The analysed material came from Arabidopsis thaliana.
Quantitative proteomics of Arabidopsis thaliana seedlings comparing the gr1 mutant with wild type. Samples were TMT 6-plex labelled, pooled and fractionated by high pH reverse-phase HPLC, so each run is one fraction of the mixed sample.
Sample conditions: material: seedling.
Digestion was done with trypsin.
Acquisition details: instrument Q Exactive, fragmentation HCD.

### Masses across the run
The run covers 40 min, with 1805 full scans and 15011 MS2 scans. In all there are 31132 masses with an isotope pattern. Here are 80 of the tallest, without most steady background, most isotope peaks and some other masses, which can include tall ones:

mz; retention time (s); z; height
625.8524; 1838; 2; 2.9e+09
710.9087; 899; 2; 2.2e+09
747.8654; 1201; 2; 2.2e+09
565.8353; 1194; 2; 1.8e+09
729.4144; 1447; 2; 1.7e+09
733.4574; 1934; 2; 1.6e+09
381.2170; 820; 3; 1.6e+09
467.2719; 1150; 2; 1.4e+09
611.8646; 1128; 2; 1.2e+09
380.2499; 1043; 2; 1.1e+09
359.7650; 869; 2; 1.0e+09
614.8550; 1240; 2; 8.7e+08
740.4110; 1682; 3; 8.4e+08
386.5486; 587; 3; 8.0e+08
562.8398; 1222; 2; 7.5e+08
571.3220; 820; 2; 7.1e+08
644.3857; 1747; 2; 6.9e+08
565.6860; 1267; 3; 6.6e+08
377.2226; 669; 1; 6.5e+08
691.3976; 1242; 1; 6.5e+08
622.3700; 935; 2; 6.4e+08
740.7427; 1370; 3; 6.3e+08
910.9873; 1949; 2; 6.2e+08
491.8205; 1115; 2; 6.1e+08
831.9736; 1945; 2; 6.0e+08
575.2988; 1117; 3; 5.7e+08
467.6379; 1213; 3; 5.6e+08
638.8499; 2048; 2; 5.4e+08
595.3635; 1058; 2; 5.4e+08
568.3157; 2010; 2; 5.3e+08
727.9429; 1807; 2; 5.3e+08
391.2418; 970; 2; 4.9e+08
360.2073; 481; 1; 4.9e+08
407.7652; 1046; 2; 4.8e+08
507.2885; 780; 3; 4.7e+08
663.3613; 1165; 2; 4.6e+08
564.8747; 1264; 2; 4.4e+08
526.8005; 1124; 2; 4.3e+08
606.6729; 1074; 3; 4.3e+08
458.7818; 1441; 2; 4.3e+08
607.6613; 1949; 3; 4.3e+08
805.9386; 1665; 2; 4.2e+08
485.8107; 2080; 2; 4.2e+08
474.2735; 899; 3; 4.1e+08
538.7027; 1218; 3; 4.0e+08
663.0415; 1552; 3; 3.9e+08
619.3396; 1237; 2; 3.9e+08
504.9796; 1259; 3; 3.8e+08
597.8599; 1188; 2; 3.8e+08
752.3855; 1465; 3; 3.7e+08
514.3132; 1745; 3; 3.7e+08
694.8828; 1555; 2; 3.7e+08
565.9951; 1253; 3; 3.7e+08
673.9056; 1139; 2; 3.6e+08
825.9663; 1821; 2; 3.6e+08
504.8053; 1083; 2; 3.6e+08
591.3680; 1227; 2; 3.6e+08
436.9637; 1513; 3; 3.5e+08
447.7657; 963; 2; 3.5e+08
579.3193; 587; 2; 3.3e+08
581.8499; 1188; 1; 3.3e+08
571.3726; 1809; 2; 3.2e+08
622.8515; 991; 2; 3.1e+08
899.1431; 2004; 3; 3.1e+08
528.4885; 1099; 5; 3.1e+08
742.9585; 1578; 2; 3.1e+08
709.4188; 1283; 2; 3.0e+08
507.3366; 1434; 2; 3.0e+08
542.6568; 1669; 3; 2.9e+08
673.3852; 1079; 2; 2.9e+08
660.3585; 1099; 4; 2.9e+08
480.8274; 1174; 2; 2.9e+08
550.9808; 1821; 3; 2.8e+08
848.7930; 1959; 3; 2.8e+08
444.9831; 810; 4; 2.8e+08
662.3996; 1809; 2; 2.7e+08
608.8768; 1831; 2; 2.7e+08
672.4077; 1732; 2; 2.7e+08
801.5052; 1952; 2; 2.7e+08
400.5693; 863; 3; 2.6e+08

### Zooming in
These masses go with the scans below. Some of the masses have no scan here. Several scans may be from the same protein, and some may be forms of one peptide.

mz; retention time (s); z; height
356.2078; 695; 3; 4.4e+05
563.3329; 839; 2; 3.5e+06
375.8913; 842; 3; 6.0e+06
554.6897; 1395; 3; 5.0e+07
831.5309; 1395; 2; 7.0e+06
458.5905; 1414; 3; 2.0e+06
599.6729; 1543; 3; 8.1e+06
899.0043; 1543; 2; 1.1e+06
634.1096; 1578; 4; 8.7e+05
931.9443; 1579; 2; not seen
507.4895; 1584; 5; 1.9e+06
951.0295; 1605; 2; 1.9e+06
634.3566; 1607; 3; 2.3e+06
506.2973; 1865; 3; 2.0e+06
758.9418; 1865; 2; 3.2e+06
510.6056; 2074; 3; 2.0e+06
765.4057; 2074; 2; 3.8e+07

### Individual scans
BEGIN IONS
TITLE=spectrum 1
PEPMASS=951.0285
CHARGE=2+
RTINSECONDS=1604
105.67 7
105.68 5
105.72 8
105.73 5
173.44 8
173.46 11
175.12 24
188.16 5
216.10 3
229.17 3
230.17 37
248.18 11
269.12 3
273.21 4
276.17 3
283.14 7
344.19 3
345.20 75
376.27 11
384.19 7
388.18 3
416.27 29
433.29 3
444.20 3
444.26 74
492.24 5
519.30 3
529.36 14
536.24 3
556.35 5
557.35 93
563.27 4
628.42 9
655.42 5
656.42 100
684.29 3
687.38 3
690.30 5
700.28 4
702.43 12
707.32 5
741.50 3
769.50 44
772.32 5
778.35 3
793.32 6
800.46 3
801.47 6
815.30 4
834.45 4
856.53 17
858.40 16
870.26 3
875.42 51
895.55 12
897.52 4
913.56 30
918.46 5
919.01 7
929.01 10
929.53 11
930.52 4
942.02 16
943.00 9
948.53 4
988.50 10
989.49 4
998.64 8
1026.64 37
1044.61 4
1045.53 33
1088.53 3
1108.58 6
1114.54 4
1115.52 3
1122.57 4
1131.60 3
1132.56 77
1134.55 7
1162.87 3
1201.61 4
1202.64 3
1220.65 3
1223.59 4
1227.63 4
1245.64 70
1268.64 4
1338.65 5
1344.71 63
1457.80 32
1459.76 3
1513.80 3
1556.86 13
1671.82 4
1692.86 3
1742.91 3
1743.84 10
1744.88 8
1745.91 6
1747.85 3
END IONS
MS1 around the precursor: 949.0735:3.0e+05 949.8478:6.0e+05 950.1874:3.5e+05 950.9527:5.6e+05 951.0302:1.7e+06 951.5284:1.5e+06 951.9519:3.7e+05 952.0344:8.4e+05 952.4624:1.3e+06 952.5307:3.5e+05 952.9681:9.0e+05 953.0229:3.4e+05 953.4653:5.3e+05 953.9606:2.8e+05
Peak annotations: 656.42 (b4) | 557.35 (b3) | 1132.56 (y11) | 345.20 (b1) | 444.26 (b2) | 1245.64 (y12) | 1344.71 (y13) | 875.42 (y8) | 769.50 (b5) | 1026.64 (b8) | 230.17 (whole tag) | 1045.53 (y10) | 1457.80 (y14) | 913.56 (b7) | 416.27 (a2) | 175.12 (y1) | 856.53 (b6) | 942.02 (precursor-H2O^2) | 858.40 (y8-NH3) | 529.36 (a3) | 1556.86 (y15) | 895.55 (b7-H2O) | 988.50 (y9) | 628.42 (a4) | 998.64 (a8) | 384.19 (internal-PANT) | 283.14 (internal-PAN) | 492.24 (y4) | 690.30 (y6-NH3) | 1114.54 (y11-H2O) | 1227.63 (y12-H2O) | 1115.52 (y11-NH3) | 216.10 (internal-NT) | 388.18 (y3-NH3)
Best hit: [+229.1629]-DVIVISGLPANTSTER
Assignment confidence: 99%
Alternatives: none
Source protein: Abscisic acid receptor PYR1 (PYR1, O49686)

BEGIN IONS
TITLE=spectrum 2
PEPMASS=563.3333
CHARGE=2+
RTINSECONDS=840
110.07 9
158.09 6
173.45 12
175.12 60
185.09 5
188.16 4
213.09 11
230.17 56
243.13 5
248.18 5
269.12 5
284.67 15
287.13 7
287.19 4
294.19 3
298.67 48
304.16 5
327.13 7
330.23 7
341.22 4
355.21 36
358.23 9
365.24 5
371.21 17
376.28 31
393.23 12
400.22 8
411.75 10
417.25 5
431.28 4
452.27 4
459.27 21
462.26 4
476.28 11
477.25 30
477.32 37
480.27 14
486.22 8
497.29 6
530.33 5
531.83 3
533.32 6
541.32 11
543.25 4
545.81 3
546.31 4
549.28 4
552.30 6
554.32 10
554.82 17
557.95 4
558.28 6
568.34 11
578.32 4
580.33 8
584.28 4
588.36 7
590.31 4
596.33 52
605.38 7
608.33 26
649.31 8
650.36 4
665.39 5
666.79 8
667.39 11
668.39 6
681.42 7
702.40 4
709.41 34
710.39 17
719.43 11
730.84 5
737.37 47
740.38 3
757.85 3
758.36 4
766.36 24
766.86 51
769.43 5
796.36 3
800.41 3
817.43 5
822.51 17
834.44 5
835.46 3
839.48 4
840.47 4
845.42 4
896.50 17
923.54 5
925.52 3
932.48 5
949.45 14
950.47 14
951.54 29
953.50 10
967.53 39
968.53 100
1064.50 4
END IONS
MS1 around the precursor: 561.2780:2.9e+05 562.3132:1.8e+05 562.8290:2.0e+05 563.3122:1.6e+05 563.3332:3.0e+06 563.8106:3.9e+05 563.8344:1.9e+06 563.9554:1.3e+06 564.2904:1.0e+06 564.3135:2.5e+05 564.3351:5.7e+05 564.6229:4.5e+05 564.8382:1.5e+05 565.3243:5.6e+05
Peak annotations: 175.12 (y1) | 230.17 (whole tag) | 596.33 (b4) | 298.67 (b4^2) | 355.21 (b5^2) | 709.41 (b5) | 951.54 (b7) | 459.27 (b3) | 822.51 (b6) | 554.82 (precursor-NH3^2) | 667.39 (y5) | 476.28 (b7^2) | 568.34 (a4) | 411.75 (b6^2) | 554.32 (precursor-H2O^2) | 358.23 (b2) | 110.07 (Imm-H) | 400.22 (y3-NH3) | 681.42 (a5) | 287.13 (y2-NH3) | 330.23 (a2) | 158.09 (y1-NH3) | 417.25 (y3) | 530.33 (y4) | 304.16 (y2) | 578.32 (b4-H2O) | 287.19 (b1) | 650.36 (y5-NH3) | 431.28 (a3) | 839.48 (y7)
Best hit: [+229.1629]-GATHLLER
Assignment confidence: 99%
Alternatives: none
Source protein: Probable mitochondrial-processing peptidase subunit alpha-1, mitochondrial (MPPalpha1, Q9ZU25) (or a close relative)

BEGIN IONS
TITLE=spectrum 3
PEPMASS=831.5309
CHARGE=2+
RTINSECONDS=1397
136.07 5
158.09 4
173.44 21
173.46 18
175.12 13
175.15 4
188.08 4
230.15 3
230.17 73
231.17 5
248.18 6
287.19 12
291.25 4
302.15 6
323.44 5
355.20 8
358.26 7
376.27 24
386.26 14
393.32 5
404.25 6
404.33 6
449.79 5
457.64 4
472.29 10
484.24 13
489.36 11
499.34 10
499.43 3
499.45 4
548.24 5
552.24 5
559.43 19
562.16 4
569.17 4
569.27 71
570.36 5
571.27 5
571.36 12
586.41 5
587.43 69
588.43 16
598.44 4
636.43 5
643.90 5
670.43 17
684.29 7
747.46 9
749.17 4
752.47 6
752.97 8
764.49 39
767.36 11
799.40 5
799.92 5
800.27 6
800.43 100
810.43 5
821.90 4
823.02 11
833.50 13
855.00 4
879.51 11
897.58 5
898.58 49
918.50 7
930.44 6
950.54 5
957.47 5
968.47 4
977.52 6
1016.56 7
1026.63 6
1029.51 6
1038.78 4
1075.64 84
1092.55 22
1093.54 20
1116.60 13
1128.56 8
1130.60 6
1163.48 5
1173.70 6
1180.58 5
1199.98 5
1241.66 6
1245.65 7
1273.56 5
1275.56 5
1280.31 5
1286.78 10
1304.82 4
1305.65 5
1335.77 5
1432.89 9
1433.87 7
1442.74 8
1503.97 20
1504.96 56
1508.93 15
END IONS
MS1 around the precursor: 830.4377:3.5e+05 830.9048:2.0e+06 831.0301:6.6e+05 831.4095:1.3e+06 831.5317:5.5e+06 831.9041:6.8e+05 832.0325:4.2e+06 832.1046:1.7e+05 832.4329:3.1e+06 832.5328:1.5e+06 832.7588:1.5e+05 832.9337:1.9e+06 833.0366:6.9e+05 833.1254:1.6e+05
Peak annotations: 1075.64 (y7) | 230.17 (whole tag) | 587.43 (b1) | 898.58 (b4) | 764.49 (y4) | 376.27 (y1) | 559.43 (a1) | 823.02 (precursor-NH3^2) | 489.36 (y2) | 879.51 (y5) | 1286.78 (b7) | 747.46 (y4-NH3) | 1026.63 (b5) | 1173.70 (b6) | 449.79 (b4^2) | 636.43 (y3) | 643.90 (b7^2)
Best hit: [+229.1629]-K[+229.1629]PVDQFLK[+229.1629]
Assignment confidence: 99%
Alternatives: none
Source protein: Probable mitochondrial-processing peptidase subunit alpha-1, mitochondrial (MPPalpha1, Q9ZU25) (or a close relative)
Probable co-eluting peptide: [+229.1629]-ELVVYPADEPM[+15.9949]R/2 at m/z 832.43, with 175.12 (y1) | 571.36 (b3) | 670.43 (b4) | 833.50 (b5) | 1245.65 (b9) | 1305.65 (y11)

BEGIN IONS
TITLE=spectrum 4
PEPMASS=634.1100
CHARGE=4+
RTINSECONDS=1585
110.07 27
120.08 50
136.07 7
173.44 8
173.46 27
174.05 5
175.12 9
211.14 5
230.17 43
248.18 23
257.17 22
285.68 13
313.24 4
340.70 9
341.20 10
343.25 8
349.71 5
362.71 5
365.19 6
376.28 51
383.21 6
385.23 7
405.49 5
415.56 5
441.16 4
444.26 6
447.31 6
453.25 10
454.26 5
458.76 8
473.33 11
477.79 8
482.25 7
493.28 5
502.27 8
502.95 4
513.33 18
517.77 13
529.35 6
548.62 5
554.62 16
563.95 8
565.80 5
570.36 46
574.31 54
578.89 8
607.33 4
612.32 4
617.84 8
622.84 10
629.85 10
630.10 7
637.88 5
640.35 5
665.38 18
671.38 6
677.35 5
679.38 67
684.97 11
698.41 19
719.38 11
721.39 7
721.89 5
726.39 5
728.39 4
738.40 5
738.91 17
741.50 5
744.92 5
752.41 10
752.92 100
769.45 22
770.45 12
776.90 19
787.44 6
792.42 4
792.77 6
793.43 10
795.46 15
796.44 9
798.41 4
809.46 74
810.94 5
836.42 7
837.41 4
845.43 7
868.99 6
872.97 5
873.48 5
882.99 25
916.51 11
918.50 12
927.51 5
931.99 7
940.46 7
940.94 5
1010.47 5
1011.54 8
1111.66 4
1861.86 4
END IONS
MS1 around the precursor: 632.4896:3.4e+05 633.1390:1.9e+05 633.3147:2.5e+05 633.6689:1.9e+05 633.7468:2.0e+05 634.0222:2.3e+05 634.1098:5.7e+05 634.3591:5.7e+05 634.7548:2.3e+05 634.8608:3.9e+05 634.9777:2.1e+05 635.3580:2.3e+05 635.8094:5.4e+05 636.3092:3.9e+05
Peak annotations: 752.92 (b13^2) | 809.46 (b14^2) | 679.38 (b12^2) | 574.31 (b10^2) | 376.28 (y1) | 120.08 (Imm-F) | 570.36 (y3) | 230.17 (whole tag) | 110.07 (Imm-H) | 882.99 (b15^2) | 257.17 (y2^2) | 769.45 (y5) | 698.41 (y4) | 513.33 (y2) | 285.68 (y3^2) | 517.77 (b9^2) | 918.50 (b16^2) | 916.51 (y6) | 453.25 (b12^3) | 752.41 (y5-NH3) | 622.84 (b11^2) | 629.85 (precursor-NH3^4) | 341.20 (y4-NH3^2) | 502.27 (b13^3) | 458.76 (y6^2) | 630.10 (precursor-NH3^4 M+1) | 482.25 (b8^2) | 385.23 (y5^2) | 383.21 (b10^3) | 365.19 (b6^2) | 415.56 (b11^3) | 211.14 (internal-LP) | 565.80 (b10-NH3^2) | 349.71 (y4^2)
Best hit: [+229.1629]-GDGGGRPHALPIFLFAQGHK[+229.1629]
Assignment confidence: 99%
Alternatives: none
Source protein: TRAF-like family protein (At5g26280, A0A1P8BA53)

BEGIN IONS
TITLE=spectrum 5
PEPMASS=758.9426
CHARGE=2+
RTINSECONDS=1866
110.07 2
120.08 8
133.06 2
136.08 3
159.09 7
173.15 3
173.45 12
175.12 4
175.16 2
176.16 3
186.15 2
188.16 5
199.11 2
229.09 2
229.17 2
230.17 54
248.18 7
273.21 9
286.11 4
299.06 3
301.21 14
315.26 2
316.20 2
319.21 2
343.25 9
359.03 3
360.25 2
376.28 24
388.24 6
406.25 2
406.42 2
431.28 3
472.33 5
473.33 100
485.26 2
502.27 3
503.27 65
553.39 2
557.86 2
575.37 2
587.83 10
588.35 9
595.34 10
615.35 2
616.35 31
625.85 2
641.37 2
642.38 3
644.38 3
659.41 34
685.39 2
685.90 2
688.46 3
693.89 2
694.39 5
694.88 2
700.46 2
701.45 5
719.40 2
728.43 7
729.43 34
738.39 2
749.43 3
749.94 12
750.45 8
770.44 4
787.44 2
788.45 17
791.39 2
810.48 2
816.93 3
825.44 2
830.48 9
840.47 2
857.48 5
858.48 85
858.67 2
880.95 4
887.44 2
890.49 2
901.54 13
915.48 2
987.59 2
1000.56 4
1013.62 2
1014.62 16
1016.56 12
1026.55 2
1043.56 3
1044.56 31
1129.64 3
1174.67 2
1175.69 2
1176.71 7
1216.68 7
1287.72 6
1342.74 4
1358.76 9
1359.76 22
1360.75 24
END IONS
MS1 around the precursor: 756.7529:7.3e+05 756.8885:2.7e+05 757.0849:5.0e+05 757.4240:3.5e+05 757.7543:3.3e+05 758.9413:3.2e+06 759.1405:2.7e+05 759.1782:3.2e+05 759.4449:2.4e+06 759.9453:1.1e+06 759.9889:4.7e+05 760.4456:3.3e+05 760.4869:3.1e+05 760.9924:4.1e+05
Peak annotations: 473.33 (y2) | 858.48 (b6) | 503.27 (b3) | 230.17 (whole tag) | 729.43 (b5) | 659.41 (y3) | 1044.56 (b7) | 616.35 (b4) | 376.28 (y1) | 788.45 (y4) | 1014.62 (y6) | 301.21 (b1) | 901.54 (y5) | 749.94 (precursor-H2O^2) | 1016.56 (a7) | 273.21 (a1) | 830.48 (a6) | 159.09 (Imm-W) | 1216.68 (y8) | 388.24 (b2) | 770.44 (y4-H2O) | 1129.64 (y7) | 642.38 (y3-NH3) | 360.25 (a2) | 1026.55 (b7-H2O) | 840.47 (b6-H2O)
Best hit: [+229.1629]-ASDLLEWPK[+229.1629]
Assignment confidence: 99%
Alternatives: none
Source protein: Lactoylglutathione lyase GLX1 (GLX1, O65398)

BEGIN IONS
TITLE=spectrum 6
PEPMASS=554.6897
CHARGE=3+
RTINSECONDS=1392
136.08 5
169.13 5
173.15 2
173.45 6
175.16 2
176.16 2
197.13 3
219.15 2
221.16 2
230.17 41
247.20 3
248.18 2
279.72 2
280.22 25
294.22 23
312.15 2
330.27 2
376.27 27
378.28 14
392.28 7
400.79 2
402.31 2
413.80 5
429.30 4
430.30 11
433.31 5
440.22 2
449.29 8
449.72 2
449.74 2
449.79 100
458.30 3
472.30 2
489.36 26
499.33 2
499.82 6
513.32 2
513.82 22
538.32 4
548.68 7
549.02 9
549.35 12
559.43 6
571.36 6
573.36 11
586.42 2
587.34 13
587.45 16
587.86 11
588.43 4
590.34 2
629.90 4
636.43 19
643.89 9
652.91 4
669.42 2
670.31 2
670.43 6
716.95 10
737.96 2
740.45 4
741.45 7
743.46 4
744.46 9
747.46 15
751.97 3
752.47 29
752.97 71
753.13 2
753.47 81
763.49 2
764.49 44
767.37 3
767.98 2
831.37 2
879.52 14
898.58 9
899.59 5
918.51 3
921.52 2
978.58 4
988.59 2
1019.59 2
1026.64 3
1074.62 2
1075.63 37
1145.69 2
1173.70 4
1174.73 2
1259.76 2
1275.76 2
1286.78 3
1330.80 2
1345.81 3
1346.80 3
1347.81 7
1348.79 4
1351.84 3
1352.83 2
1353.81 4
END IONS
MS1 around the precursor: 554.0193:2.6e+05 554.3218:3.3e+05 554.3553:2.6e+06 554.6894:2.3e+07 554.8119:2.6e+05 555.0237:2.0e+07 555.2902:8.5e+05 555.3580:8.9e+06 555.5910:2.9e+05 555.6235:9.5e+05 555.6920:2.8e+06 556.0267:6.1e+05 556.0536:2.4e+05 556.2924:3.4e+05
Same neutral mass as scan 3, at another charge and at about the same time. The peaks in common include scan 3's b7, b7^2, y1, y2, y3, y4, y5 and y7.
Peak annotations: 449.79 (b4^2) | 764.49 (y4) | 230.17 (whole tag) | 1075.63 (y7) | 376.27 (y1) | 489.36 (y2) | 294.22 (b1^2) | 513.82 (b5^2) | 636.43 (y3) | 747.46 (y4-NH3) | 879.52 (y5) | 643.89 (b7^2) | 898.58 (b4) | 549.02 (precursor-NH3^3) | 548.68 (precursor-H2O^3) | 392.28 (b3^2) | 559.43 (a1) | 169.13 (internal-PV-CO) | 978.58 (y6) | 538.32 (y7^2) | 1173.70 (b6) | 1026.64 (b5) | 197.13 (internal-PV) | 1286.78 (b7) | 312.15 (internal-PVD) | 440.22 (internal-PVDQ)
Best hit: [+229.1629]-K[+229.1629]PVDQFLK[+229.1629]
Assignment confidence: 99%
Alternatives: none
Source protein: Probable mitochondrial-processing peptidase subunit alpha-1, mitochondrial (MPPalpha1, Q9ZU25) (or a close relative)

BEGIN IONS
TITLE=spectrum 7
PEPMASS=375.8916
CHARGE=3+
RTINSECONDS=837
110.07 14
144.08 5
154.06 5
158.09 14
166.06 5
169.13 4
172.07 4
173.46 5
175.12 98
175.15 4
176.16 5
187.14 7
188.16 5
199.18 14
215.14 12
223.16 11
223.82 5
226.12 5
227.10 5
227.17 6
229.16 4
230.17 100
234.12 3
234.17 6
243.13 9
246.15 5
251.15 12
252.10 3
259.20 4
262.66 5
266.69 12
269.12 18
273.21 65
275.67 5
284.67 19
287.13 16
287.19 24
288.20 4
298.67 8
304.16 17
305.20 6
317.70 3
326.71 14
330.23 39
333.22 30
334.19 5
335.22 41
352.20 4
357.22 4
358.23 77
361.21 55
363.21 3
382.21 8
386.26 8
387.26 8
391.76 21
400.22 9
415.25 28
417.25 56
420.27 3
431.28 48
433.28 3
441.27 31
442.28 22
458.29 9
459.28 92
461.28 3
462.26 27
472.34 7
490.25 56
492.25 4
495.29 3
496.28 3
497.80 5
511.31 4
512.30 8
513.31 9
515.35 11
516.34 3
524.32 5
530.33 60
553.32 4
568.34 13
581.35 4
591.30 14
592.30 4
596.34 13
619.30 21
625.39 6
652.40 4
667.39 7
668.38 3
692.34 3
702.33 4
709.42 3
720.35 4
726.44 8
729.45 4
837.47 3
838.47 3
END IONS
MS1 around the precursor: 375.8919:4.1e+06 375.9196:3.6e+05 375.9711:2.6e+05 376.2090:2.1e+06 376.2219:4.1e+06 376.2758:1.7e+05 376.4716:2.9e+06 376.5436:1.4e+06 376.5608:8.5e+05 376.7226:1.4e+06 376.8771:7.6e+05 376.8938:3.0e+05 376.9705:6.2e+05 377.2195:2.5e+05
The same neutral mass as scan 2, in a different charge state and at about the same time. Shared peaks include scan 2's b4, b4^2, b5, y1, y2, y3, y4 and y5.
Peak annotations: 230.17 (whole tag) | 175.12 (y1) | 459.28 (b3) | 358.23 (b2) | 530.33 (y4) | 417.25 (y3) | 431.28 (a3) | 330.23 (a2) | 441.27 (b3-H2O) | 287.19 (b1) | 304.16 (y2) | 287.13 (y2-NH3) | 158.09 (y1-NH3) | 110.07 (Imm-H) | 199.18 (internal-LL-CO) | 596.34 (b4) | 568.34 (a4) | 215.14 (internal-LE-CO) | 251.15 (internal-HL) | 223.16 (internal-HL-CO) | 513.31 (y4-NH3) | 400.22 (y3-NH3) | 243.13 (internal-LE) | 298.67 (b4^2) | 667.39 (y5) | 227.17 (internal-LL) | 334.19 (internal-THL-H2O) | 259.20 (a1) | 352.20 (internal-THL) | 709.42 (b5)
Best hit: [+229.1629]-GATHLLER
Assignment confidence: 99%
Alternatives: none
Source protein: Probable mitochondrial-processing peptidase subunit alpha-1, mitochondrial (MPPalpha1, Q9ZU25) (or a close relative)

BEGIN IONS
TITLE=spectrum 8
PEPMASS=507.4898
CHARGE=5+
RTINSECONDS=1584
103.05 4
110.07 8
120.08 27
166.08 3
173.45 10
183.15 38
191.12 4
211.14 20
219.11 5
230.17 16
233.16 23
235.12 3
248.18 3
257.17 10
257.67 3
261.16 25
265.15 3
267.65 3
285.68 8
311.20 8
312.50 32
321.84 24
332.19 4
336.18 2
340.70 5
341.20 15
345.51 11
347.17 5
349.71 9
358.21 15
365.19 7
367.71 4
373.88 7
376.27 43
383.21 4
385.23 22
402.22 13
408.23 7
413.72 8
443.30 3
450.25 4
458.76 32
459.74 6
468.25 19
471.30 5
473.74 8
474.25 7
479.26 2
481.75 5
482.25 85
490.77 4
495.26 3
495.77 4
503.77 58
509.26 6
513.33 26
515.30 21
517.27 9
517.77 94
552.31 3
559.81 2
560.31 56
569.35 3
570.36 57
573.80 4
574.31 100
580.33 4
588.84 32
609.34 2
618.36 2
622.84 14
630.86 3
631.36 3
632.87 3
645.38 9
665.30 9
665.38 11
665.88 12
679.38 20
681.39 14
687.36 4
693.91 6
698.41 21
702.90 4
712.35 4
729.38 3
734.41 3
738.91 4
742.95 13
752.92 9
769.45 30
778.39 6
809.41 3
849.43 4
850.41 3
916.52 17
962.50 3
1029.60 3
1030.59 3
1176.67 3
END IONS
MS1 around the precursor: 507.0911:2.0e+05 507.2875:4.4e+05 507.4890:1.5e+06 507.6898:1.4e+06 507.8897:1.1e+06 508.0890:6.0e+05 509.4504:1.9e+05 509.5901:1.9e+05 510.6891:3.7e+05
Same neutral mass as scan 4, in a different charge state and at about the same time. Recurring here: scan 4's y3, y3^2, y4, y4^2, y5, y5^2, y6 and y6^2.
Peak annotations: 574.31 (b10^2) | 517.77 (b9^2) | 482.25 (b8^2) | 570.36 (y3) | 376.27 (y1) | 183.15 (internal-LP-CO) | 458.76 (y6^2) | 588.84 (y8^2) | 769.45 (y5) | 120.08 (Imm-F) | 513.33 (y2) | 261.16 (internal-IF) | 321.84 (b8^3) | 233.16 (internal-IF-CO) | 385.23 (y5^2) | 515.30 (y7^2) | 698.41 (y4) | 679.38 (b12^2) | 211.14 (internal-LP) | 916.52 (y6) | 230.17 (whole tag) | 358.21 (internal-PIF) | 341.20 (y4-NH3^2) | 622.84 (b11^2) | 681.39 (y4-NH3) | 402.22 (b2) | 345.51 (b9^3) | 257.17 (y2^2) | 752.92 (b13^2) | 645.38 (y9^2) | 349.71 (y4^2) | 473.74 (b8-NH3^2) | 110.07 (Imm-H) | 413.72 (b7^2) | 285.68 (y3^2) | 365.19 (b6^2) | 408.23 (internal-FLF) | 509.26 (b9-NH3^2) | 693.91 (y10^2) | 471.30 (internal-LPIF) | 347.17 (internal-FAQ) | 219.11 (internal-FA) | 580.33 (y8-NH3^2) | 383.21 (b10^3) | 191.12 (internal-FA-CO) | 712.35 (b6-NH3) | 450.25 (y6-NH3^2) | 332.19 (internal-LFA) | 729.38 (b6) | 235.12 (internal-PH) | 1030.59 (y7 M+1) | 1029.60 (y7) | 1176.67 (y8) | 809.41 (b7-NH3) | 618.36 (internal-PIFLF) | 479.26 (internal-FLFA)
Best hit: [+229.1629]-GDGGGRPHALPIFLFAQGHK[+229.1629]
Assignment confidence: 99%
Alternatives: none
Source protein: TRAF-like family protein (At5g26280, A0A1P8BA53)

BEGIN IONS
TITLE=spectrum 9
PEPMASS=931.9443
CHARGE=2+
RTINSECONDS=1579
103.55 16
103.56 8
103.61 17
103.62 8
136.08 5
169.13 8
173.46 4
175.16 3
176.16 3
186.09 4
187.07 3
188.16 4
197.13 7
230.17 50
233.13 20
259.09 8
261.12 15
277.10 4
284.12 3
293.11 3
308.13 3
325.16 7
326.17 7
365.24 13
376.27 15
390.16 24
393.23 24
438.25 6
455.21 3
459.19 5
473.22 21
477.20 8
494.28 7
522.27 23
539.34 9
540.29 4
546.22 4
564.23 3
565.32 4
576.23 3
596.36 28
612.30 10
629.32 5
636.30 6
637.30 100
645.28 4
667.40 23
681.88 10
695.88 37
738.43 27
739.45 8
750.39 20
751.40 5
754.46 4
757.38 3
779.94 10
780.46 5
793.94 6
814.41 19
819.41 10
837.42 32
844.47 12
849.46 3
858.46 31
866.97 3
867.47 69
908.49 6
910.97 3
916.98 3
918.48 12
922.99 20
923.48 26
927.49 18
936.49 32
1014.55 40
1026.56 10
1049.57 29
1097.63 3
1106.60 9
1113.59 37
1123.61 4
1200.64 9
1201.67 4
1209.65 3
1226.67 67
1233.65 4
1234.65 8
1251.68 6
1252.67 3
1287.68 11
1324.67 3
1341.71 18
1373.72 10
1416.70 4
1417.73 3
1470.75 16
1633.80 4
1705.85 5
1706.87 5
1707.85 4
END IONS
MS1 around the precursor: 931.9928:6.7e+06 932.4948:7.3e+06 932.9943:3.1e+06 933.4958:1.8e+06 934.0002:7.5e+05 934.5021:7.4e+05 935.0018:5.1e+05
Peak annotations: 867.47 (y6) | 230.17 (whole tag) | 1014.55 (y7) | 596.36 (y3) | 738.43 (y5) | 390.16 (internal-EPY) | 667.40 (y4) | 376.27 (y1) | 1287.68 (y10) | 539.34 (y2) | 1200.64 (y9) | 477.20 (internal-PYES) | 136.08 (Imm-Y) | 1416.70 (y11) | 576.23 (b5) | 564.23 (internal-PYESS) | 849.46 (y6-H2O) | 187.07 (b2) | 284.12 (b3)
Best hit: GEPYESSVFEAAGYK[+229.1629]
Assignment confidence: 90%
Alternatives: none
Source protein: TRAF-like family protein (At5g26280, A0A1P8BA53)

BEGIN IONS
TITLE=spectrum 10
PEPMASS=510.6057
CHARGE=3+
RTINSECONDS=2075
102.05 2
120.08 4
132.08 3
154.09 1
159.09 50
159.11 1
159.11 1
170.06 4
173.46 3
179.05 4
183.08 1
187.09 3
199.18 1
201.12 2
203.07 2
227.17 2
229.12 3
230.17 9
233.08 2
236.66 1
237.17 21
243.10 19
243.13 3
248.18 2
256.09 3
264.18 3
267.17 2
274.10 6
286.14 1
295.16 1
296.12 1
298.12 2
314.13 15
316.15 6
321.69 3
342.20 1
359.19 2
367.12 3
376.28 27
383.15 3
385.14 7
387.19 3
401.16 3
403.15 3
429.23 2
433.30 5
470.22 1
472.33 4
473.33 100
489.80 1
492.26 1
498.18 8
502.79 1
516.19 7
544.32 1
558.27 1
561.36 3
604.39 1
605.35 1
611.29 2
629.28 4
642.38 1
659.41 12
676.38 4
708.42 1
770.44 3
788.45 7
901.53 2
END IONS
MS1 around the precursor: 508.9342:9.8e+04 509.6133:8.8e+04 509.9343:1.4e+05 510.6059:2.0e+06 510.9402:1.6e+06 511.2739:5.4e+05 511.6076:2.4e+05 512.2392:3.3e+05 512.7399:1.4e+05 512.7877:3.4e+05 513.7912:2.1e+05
Against scan 5, the neutral mass is about 12.92 Da heavier. Recurring here: that scan's y1, y2, y3, y4 and y5. Shifted by that mass: that scan's b1 to 314.13 (b3 here), b2 to 401.16 (b4 here), b3 to 516.19 (b5 here), b4 to 629.28 (b6 here).
Peak annotations: 473.33 (y2) | 159.09 (Imm-W) | 376.28 (y1) | 237.17 (y2^2) | 243.10 (b2) | 314.13 (b3) | 659.41 (y3) | 230.17 (whole tag) | 788.45 (y4) | 516.19 (b5) | 316.15 (internal-SDL) | 274.10 (internal-ASD) | 629.28 (b6) | 403.15 (internal-EASD) | 243.13 (internal-LE) | 383.15 (b4-H2O) | 256.09 (internal-ASD-H2O) | 321.69 (y3-NH3^2) | 401.16 (b4) | 770.44 (y4-H2O) | 387.19 (internal-ASDL) | 229.12 (internal-DL) | 227.17 (internal-LL) | 901.53 (y5) | 201.12 (internal-DL-CO) | 429.23 (internal-SDLL) | 203.07 (internal-SD) | 102.05 (Imm-E) | 199.18 (internal-LL-CO) | 642.38 (y3-NH3) | 342.20 (internal-DLL) | 286.14 (a3) | 296.12 (b3-H2O)
Best hit: [+42.0106]-AEASDLLEWPK[+229.1629]
Assignment confidence: 99%
Alternatives: none
Source protein: Lactoylglutathione lyase GLX1 (GLX1, O65398)

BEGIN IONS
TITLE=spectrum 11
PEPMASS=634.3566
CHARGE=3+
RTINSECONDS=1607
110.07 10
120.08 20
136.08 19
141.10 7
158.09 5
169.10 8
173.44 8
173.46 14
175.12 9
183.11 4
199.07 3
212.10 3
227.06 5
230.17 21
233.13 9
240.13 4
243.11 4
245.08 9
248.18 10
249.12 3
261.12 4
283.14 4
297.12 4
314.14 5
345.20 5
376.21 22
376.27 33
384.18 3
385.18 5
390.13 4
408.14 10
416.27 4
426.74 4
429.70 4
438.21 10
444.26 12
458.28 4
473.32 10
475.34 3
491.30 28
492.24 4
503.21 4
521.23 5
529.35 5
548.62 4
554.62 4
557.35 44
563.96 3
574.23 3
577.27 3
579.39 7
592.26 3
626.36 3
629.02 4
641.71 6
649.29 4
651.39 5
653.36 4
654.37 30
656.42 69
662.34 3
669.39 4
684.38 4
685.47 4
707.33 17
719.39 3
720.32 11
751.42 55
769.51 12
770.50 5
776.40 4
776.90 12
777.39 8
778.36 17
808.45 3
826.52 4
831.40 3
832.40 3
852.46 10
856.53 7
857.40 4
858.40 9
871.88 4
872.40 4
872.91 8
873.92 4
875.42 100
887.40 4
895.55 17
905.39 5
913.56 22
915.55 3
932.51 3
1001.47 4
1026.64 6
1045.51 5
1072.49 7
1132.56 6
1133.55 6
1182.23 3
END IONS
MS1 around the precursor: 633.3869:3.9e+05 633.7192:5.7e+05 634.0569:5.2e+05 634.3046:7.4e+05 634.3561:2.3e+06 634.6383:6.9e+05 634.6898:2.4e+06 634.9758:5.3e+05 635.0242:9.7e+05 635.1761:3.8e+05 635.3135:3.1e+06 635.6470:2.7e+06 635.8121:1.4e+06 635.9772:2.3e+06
Same neutral mass as scan 1, in a different charge state and at about the same time. Shared peaks include scan 1's b6, b7, b8, y1, y4, y8, y10 and y11.
Peak annotations: 875.42 (y8) | 656.42 (b4) | 557.35 (b3) | 913.56 (b7) | 230.17 (whole tag) | 707.33 (y6) | 895.55 (b7-H2O) | 778.36 (y7) | 444.26 (b2) | 769.51 (b5) | 438.21 (y8^2) | 858.40 (y8-NH3) | 175.12 (y1) | 169.10 (internal-PA) | 141.10 (internal-PA-CO) | 856.53 (b6) | 1132.56 (y11) | 1026.64 (b8) | 1045.51 (y10) | 529.35 (a3) | 345.20 (b1) | 158.09 (y1-NH3) | 857.40 (y8-H2O) | 416.27 (a2) | 283.14 (internal-PAN) | 492.24 (y4) | 429.70 (y8-NH3^2)
Best hit: [+229.1629]-DVIVISGLPANTSTER
Assignment confidence: 99%
Alternatives: none
Source protein: Abscisic acid receptor PYR1 (PYR1, O49686)

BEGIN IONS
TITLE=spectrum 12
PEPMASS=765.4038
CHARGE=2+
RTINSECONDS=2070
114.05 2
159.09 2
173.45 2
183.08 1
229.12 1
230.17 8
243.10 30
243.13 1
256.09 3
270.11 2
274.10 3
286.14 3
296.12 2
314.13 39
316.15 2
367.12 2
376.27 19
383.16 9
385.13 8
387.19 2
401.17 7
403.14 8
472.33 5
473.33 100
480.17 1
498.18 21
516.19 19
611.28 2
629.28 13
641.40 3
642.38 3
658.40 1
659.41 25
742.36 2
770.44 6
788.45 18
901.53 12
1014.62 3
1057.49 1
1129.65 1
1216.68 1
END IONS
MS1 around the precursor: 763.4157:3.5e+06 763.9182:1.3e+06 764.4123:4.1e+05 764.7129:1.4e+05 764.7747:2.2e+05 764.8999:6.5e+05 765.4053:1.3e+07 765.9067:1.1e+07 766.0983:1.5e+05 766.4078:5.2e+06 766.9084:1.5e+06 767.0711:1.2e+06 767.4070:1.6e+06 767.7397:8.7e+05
The same neutral mass as scan 10, in a different charge state and at about the same time. The peaks in common include scan 10's b4, b5, b6, y1, y2, y3, y4 and y5.
Peak annotations: 473.33 (y2) | 314.13 (b3) | 243.10 (b2) | 659.41 (y3) | 498.18 (b5-H2O) | 516.19 (b5) | 376.27 (y1) | 788.45 (y4) | 629.28 (b6) | 901.53 (y5) | 383.16 (b4-H2O) | 230.17 (whole tag) | 403.14 (internal-EASD) | 401.17 (b4) | 770.44 (y4-H2O) | 642.38 (y3-NH3) | 274.10 (internal-ASD) | 641.40 (y3-H2O) | 286.14 (a3) | 1014.62 (y6) | 256.09 (internal-ASD-H2O) | 387.19 (internal-ASDL) | 742.36 (b7) | 296.12 (b3-H2O) | 316.15 (internal-SDL) | 114.05 (b1) | 159.09 (Imm-W) | 1129.65 (y7) | 229.12 (internal-DL) | 1057.49 (b9) | 1216.68 (y8)
Best hit: [+42.0106]-AEASDLLEWPK[+229.1629]
Assignment confidence: 99%
Alternatives: none
Source protein: Lactoylglutathione lyase GLX1 (GLX1, O65398)

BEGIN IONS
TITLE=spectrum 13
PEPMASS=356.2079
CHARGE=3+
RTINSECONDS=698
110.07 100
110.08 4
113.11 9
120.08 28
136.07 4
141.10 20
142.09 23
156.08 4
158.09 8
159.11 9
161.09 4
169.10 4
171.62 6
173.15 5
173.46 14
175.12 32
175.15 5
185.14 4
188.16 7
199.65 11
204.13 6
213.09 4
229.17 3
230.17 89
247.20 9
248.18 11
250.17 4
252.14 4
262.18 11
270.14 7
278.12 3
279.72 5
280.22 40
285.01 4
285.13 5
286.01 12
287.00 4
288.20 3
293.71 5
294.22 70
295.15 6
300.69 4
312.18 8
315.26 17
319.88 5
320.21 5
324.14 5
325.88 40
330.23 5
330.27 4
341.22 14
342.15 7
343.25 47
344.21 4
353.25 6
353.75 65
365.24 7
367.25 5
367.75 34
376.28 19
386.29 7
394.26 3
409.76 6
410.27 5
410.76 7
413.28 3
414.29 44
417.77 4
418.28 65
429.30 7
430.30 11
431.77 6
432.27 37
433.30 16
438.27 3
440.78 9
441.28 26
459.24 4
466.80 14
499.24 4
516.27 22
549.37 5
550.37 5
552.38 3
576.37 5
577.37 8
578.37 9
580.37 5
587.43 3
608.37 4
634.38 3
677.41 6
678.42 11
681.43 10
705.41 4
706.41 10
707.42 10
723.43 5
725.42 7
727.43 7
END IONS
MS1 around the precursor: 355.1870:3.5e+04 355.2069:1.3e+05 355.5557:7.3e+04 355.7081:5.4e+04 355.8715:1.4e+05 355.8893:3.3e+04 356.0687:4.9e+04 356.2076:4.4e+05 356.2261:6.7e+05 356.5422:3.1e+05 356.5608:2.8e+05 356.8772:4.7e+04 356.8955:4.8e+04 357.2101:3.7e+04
Peak annotations: 110.07 (Imm-H) | 230.17 (whole tag) | 343.25 (b1) | 414.29 (b2) | 175.12 (y1) | 120.08 (Imm-F) | 516.27 (y4) | 315.26 (a1) | 312.18 (y2) | 158.09 (y1-NH3) | 386.29 (a2) | 342.15 (internal-HGF) | 295.15 (y2-NH3) | 580.37 (a4) | 608.37 (b4) | 459.24 (y3) | 499.24 (y4-NH3)
Best hit: [+229.1629]-LAHGFHR
Assignment confidence: 98%
Alternatives: none
Source protein: 4-coumarate--CoA ligase-like 7 (4CLL7, Q9M0X9)

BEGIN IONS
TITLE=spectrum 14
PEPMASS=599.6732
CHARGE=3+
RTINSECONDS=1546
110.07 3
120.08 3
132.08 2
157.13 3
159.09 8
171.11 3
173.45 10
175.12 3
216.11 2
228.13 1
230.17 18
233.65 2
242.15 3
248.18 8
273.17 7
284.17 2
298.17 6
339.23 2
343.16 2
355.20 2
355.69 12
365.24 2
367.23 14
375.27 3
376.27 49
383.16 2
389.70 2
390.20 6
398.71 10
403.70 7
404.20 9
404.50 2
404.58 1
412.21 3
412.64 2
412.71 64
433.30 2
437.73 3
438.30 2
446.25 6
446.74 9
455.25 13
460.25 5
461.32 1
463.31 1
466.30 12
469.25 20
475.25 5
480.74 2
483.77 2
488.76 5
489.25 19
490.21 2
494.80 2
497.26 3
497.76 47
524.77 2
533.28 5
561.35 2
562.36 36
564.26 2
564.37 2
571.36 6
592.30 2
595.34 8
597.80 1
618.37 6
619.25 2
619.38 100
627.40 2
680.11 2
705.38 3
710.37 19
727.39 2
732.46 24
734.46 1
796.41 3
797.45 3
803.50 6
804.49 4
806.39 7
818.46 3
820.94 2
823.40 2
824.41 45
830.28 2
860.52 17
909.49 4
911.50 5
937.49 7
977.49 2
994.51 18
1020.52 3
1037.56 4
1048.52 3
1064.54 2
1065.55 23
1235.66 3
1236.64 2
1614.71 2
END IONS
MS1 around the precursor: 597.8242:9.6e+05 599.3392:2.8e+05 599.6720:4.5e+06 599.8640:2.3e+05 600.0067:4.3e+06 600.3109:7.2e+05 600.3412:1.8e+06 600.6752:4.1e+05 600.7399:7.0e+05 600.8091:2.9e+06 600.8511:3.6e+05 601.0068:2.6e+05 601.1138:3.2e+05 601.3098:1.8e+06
Peak annotations: 619.38 (y3) | 412.71 (b5^2) | 376.27 (y1) | 497.76 (b7^2) | 824.41 (b5) | 562.36 (y2) | 732.46 (y4) | 1065.55 (b8) | 469.25 (b6^2) | 710.37 (b4) | 489.25 (b7-NH3^2) | 230.17 (whole tag) | 994.51 (b7) | 860.52 (y6) | 367.23 (b1) | 466.30 (b2) | 355.69 (b4^2) | 404.20 (b5-NH3^2) | 159.09 (Imm-W) | 595.34 (b3) | 806.39 (b5-H2O) | 273.17 (y2-NH3^2) | 403.70 (b5-H2O^2) | 937.49 (b6) | 298.17 (b3^2) | 803.50 (y5) | 488.76 (b7-H2O^2) | 533.28 (b8^2) | 460.25 (b6-H2O^2) | 1037.56 (a8) | 909.49 (a6) | 171.11 (internal-LG) | 242.15 (internal-LGA) | 796.41 (a5) | 110.07 (Imm-H) | 1235.66 (b10) | 1048.52 (b8-NH3) | 438.30 (a2) | 977.49 (b7-NH3) | 339.23 (a1) | 524.77 (b8-NH3^2) | 233.65 (b2^2) | 343.16 (internal-DNL) | 228.13 (internal-NL)
Best hit: [+229.1629]-HVEDNLGALGWK[+229.1629]
Assignment confidence: 99%
Alternatives: none
Source protein: Pyridoxal reductase, chloroplastic (PLR1, Q56Y42)

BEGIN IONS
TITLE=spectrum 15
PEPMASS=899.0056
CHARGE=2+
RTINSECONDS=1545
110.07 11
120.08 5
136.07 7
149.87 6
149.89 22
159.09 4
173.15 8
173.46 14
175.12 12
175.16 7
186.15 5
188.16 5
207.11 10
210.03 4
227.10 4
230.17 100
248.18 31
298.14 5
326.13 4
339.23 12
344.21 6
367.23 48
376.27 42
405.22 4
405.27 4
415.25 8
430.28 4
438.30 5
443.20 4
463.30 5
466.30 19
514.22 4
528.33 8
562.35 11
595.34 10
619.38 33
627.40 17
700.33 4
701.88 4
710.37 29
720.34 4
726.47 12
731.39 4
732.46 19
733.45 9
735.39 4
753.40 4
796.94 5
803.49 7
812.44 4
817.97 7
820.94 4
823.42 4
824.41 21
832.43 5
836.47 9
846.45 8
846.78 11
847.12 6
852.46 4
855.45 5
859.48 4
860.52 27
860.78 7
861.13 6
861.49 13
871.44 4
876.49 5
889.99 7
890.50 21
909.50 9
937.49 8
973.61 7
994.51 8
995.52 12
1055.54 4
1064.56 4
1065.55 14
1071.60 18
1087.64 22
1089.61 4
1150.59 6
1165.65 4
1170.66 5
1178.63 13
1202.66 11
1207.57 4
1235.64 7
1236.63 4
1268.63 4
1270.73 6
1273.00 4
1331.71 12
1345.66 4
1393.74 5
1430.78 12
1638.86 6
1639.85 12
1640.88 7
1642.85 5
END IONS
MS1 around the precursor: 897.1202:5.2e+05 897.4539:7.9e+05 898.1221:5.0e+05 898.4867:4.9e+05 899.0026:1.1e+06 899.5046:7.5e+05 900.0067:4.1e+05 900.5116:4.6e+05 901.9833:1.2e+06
Same neutral mass as scan 14, at another charge and at about the same time. The peaks in common include that scan's b8, b10, y1, y2, y3, y4, y5 and y6.
Peak annotations: 230.17 (whole tag) | 367.23 (b1) | 376.27 (y1) | 619.38 (y3) | 710.37 (b4) | 860.52 (y6) | 1087.64 (y8) | 824.41 (b5) | 890.50 (precursor-NH3^2) | 466.30 (b2) | 732.46 (y4) | 1065.55 (b8) | 1178.63 (b9) | 1430.78 (y11) | 1331.71 (y10) | 339.23 (a1) | 110.07 (Imm-H) | 562.35 (y2) | 1202.66 (y9) | 595.34 (b3) | 909.50 (a6) | 937.49 (b6) | 994.51 (b7) | 803.49 (y5) | 889.99 (precursor-H2O^2) | 1235.64 (b10) | 973.61 (y7) | 438.30 (a2) | 159.09 (Imm-W)
Best hit: [+229.1629]-HVEDNLGALGWK[+229.1629]
Assignment confidence: 99%
Alternatives: none
Source protein: Pyridoxal reductase, chloroplastic (PLR1, Q56Y42)

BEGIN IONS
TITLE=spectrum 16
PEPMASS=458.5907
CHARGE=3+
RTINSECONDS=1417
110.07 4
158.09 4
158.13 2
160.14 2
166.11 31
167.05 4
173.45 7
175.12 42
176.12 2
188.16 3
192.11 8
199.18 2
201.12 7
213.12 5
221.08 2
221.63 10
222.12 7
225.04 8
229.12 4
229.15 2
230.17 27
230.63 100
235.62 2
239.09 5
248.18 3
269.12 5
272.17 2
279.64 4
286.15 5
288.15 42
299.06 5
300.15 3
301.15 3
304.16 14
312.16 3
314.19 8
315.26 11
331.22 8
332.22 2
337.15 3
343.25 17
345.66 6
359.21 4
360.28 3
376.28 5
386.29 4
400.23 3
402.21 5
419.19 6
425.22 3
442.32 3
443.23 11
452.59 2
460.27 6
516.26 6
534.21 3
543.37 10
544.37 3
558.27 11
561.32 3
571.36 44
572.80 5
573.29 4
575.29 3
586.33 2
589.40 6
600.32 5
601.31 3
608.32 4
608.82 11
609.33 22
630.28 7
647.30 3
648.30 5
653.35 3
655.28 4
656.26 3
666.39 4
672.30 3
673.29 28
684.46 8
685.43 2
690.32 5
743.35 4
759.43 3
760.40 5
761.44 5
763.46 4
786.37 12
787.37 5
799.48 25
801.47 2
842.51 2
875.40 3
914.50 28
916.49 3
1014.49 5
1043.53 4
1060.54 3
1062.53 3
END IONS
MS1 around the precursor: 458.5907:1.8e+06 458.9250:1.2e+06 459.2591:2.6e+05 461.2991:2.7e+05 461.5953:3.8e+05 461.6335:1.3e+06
Peak annotations: 230.63 (y3^2) | 571.36 (b3) | 175.12 (y1) | 288.15 (y4^2) | 166.11 (y2^2) | 673.29 (y5-NH3) | 914.50 (b6) | 230.17 (whole tag) | 799.48 (b5) | 343.25 (b1) | 786.37 (y6-NH3) | 315.26 (a1) | 558.27 (y4-NH3) | 443.23 (y3-NH3) | 543.37 (a3) | 221.63 (y3-H2O^2) | 331.22 (y2) | 314.19 (y2-NH3) | 222.12 (y3-NH3^2) | 201.12 (internal-DI-CO) | 516.26 (y8^2) | 460.27 (y3) | 345.66 (y5^2) | 1014.49 (y8-NH3) | 402.21 (y6^2) | 690.32 (y5) | 286.15 (internal-ER) | 229.12 (internal-DI) | 279.64 (y4-NH3^2) | 1043.53 (b7) | 158.09 (y1-NH3) | 575.29 (y4) | 916.49 (y7) | 672.30 (y5-H2O) | 337.15 (y5-NH3^2) | 452.59 (precursor-H2O^3)
Best hit: [+229.1629]-LDILDDERR
Assignment confidence: 99%
Alternatives: none
Source protein: Abscisic acid receptor PYR1 (PYR1, O49686)

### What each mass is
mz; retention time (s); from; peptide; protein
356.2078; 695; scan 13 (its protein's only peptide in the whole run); [+229.1629]-LAHGFHR; 4CLL7 (rests on one peptide)
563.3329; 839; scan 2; [+229.1629]-GATHLLER; MPPalpha1 (or a close relative)
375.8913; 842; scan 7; [+229.1629]-GATHLLER; MPPalpha1 (or a close relative)
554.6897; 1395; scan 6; [+229.1629]-K[+229.1629]PVDQFLK[+229.1629]; MPPalpha1 (or a close relative)
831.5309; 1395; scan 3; [+229.1629]-K[+229.1629]PVDQFLK[+229.1629]; MPPalpha1 (or a close relative)
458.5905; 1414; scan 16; [+229.1629]-LDILDDERR; PYR1
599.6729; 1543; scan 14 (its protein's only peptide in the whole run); [+229.1629]-HVEDNLGALGWK[+229.1629]; PLR1 (rests on one peptide)
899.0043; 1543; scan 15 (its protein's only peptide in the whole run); [+229.1629]-HVEDNLGALGWK[+229.1629]; PLR1 (rests on one peptide)
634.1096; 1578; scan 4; [+229.1629]-GDGGGRPHALPIFLFAQGHK[+229.1629]; TRAF-like family protein (A0A1P8BA53)
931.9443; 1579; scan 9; GEPYESSVFEAAGYK[+229.1629]; TRAF-like family protein (A0A1P8BA53)
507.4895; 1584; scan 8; [+229.1629]-GDGGGRPHALPIFLFAQGHK[+229.1629]; TRAF-like family protein (A0A1P8BA53)
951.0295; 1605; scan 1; [+229.1629]-DVIVISGLPANTSTER; PYR1
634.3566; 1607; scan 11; [+229.1629]-DVIVISGLPANTSTER; PYR1
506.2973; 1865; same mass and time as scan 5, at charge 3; [+229.1629]-ASDLLEWPK[+229.1629]; GLX1
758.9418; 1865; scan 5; [+229.1629]-ASDLLEWPK[+229.1629]; GLX1
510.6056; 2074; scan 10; [+42.0106]-AEASDLLEWPK[+229.1629]; GLX1
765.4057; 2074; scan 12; [+42.0106]-AEASDLLEWPK[+229.1629]; GLX1

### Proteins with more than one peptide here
- Scans 1, 11 and 16: 2 peptides of Abscisic acid receptor PYR1 (PYR1, O49686). These scans cover residues 80-104 of its 191 residues.
- Scans 2, 3, 6 and 7: 2 peptides of Probable mitochondrial-processing peptidase subunit alpha-1, mitochondrial (MPPalpha1, Q9ZU25). These scans cover residues 118-125 and 452-459 of its 503 residues. Each could also come from a close relative.
- Scans 4, 8 and 9: 2 peptides of TRAF-like family protein (At5g26280, A0A1P8BA53). These scans cover residues 95-109 and 268-287 of its 369 residues.
- Scans 5, 10 and 12: 2 peptides of Lactoylglutathione lyase GLX1 (GLX1, O65398). These scans cover residues 2-12 of its 283 residues.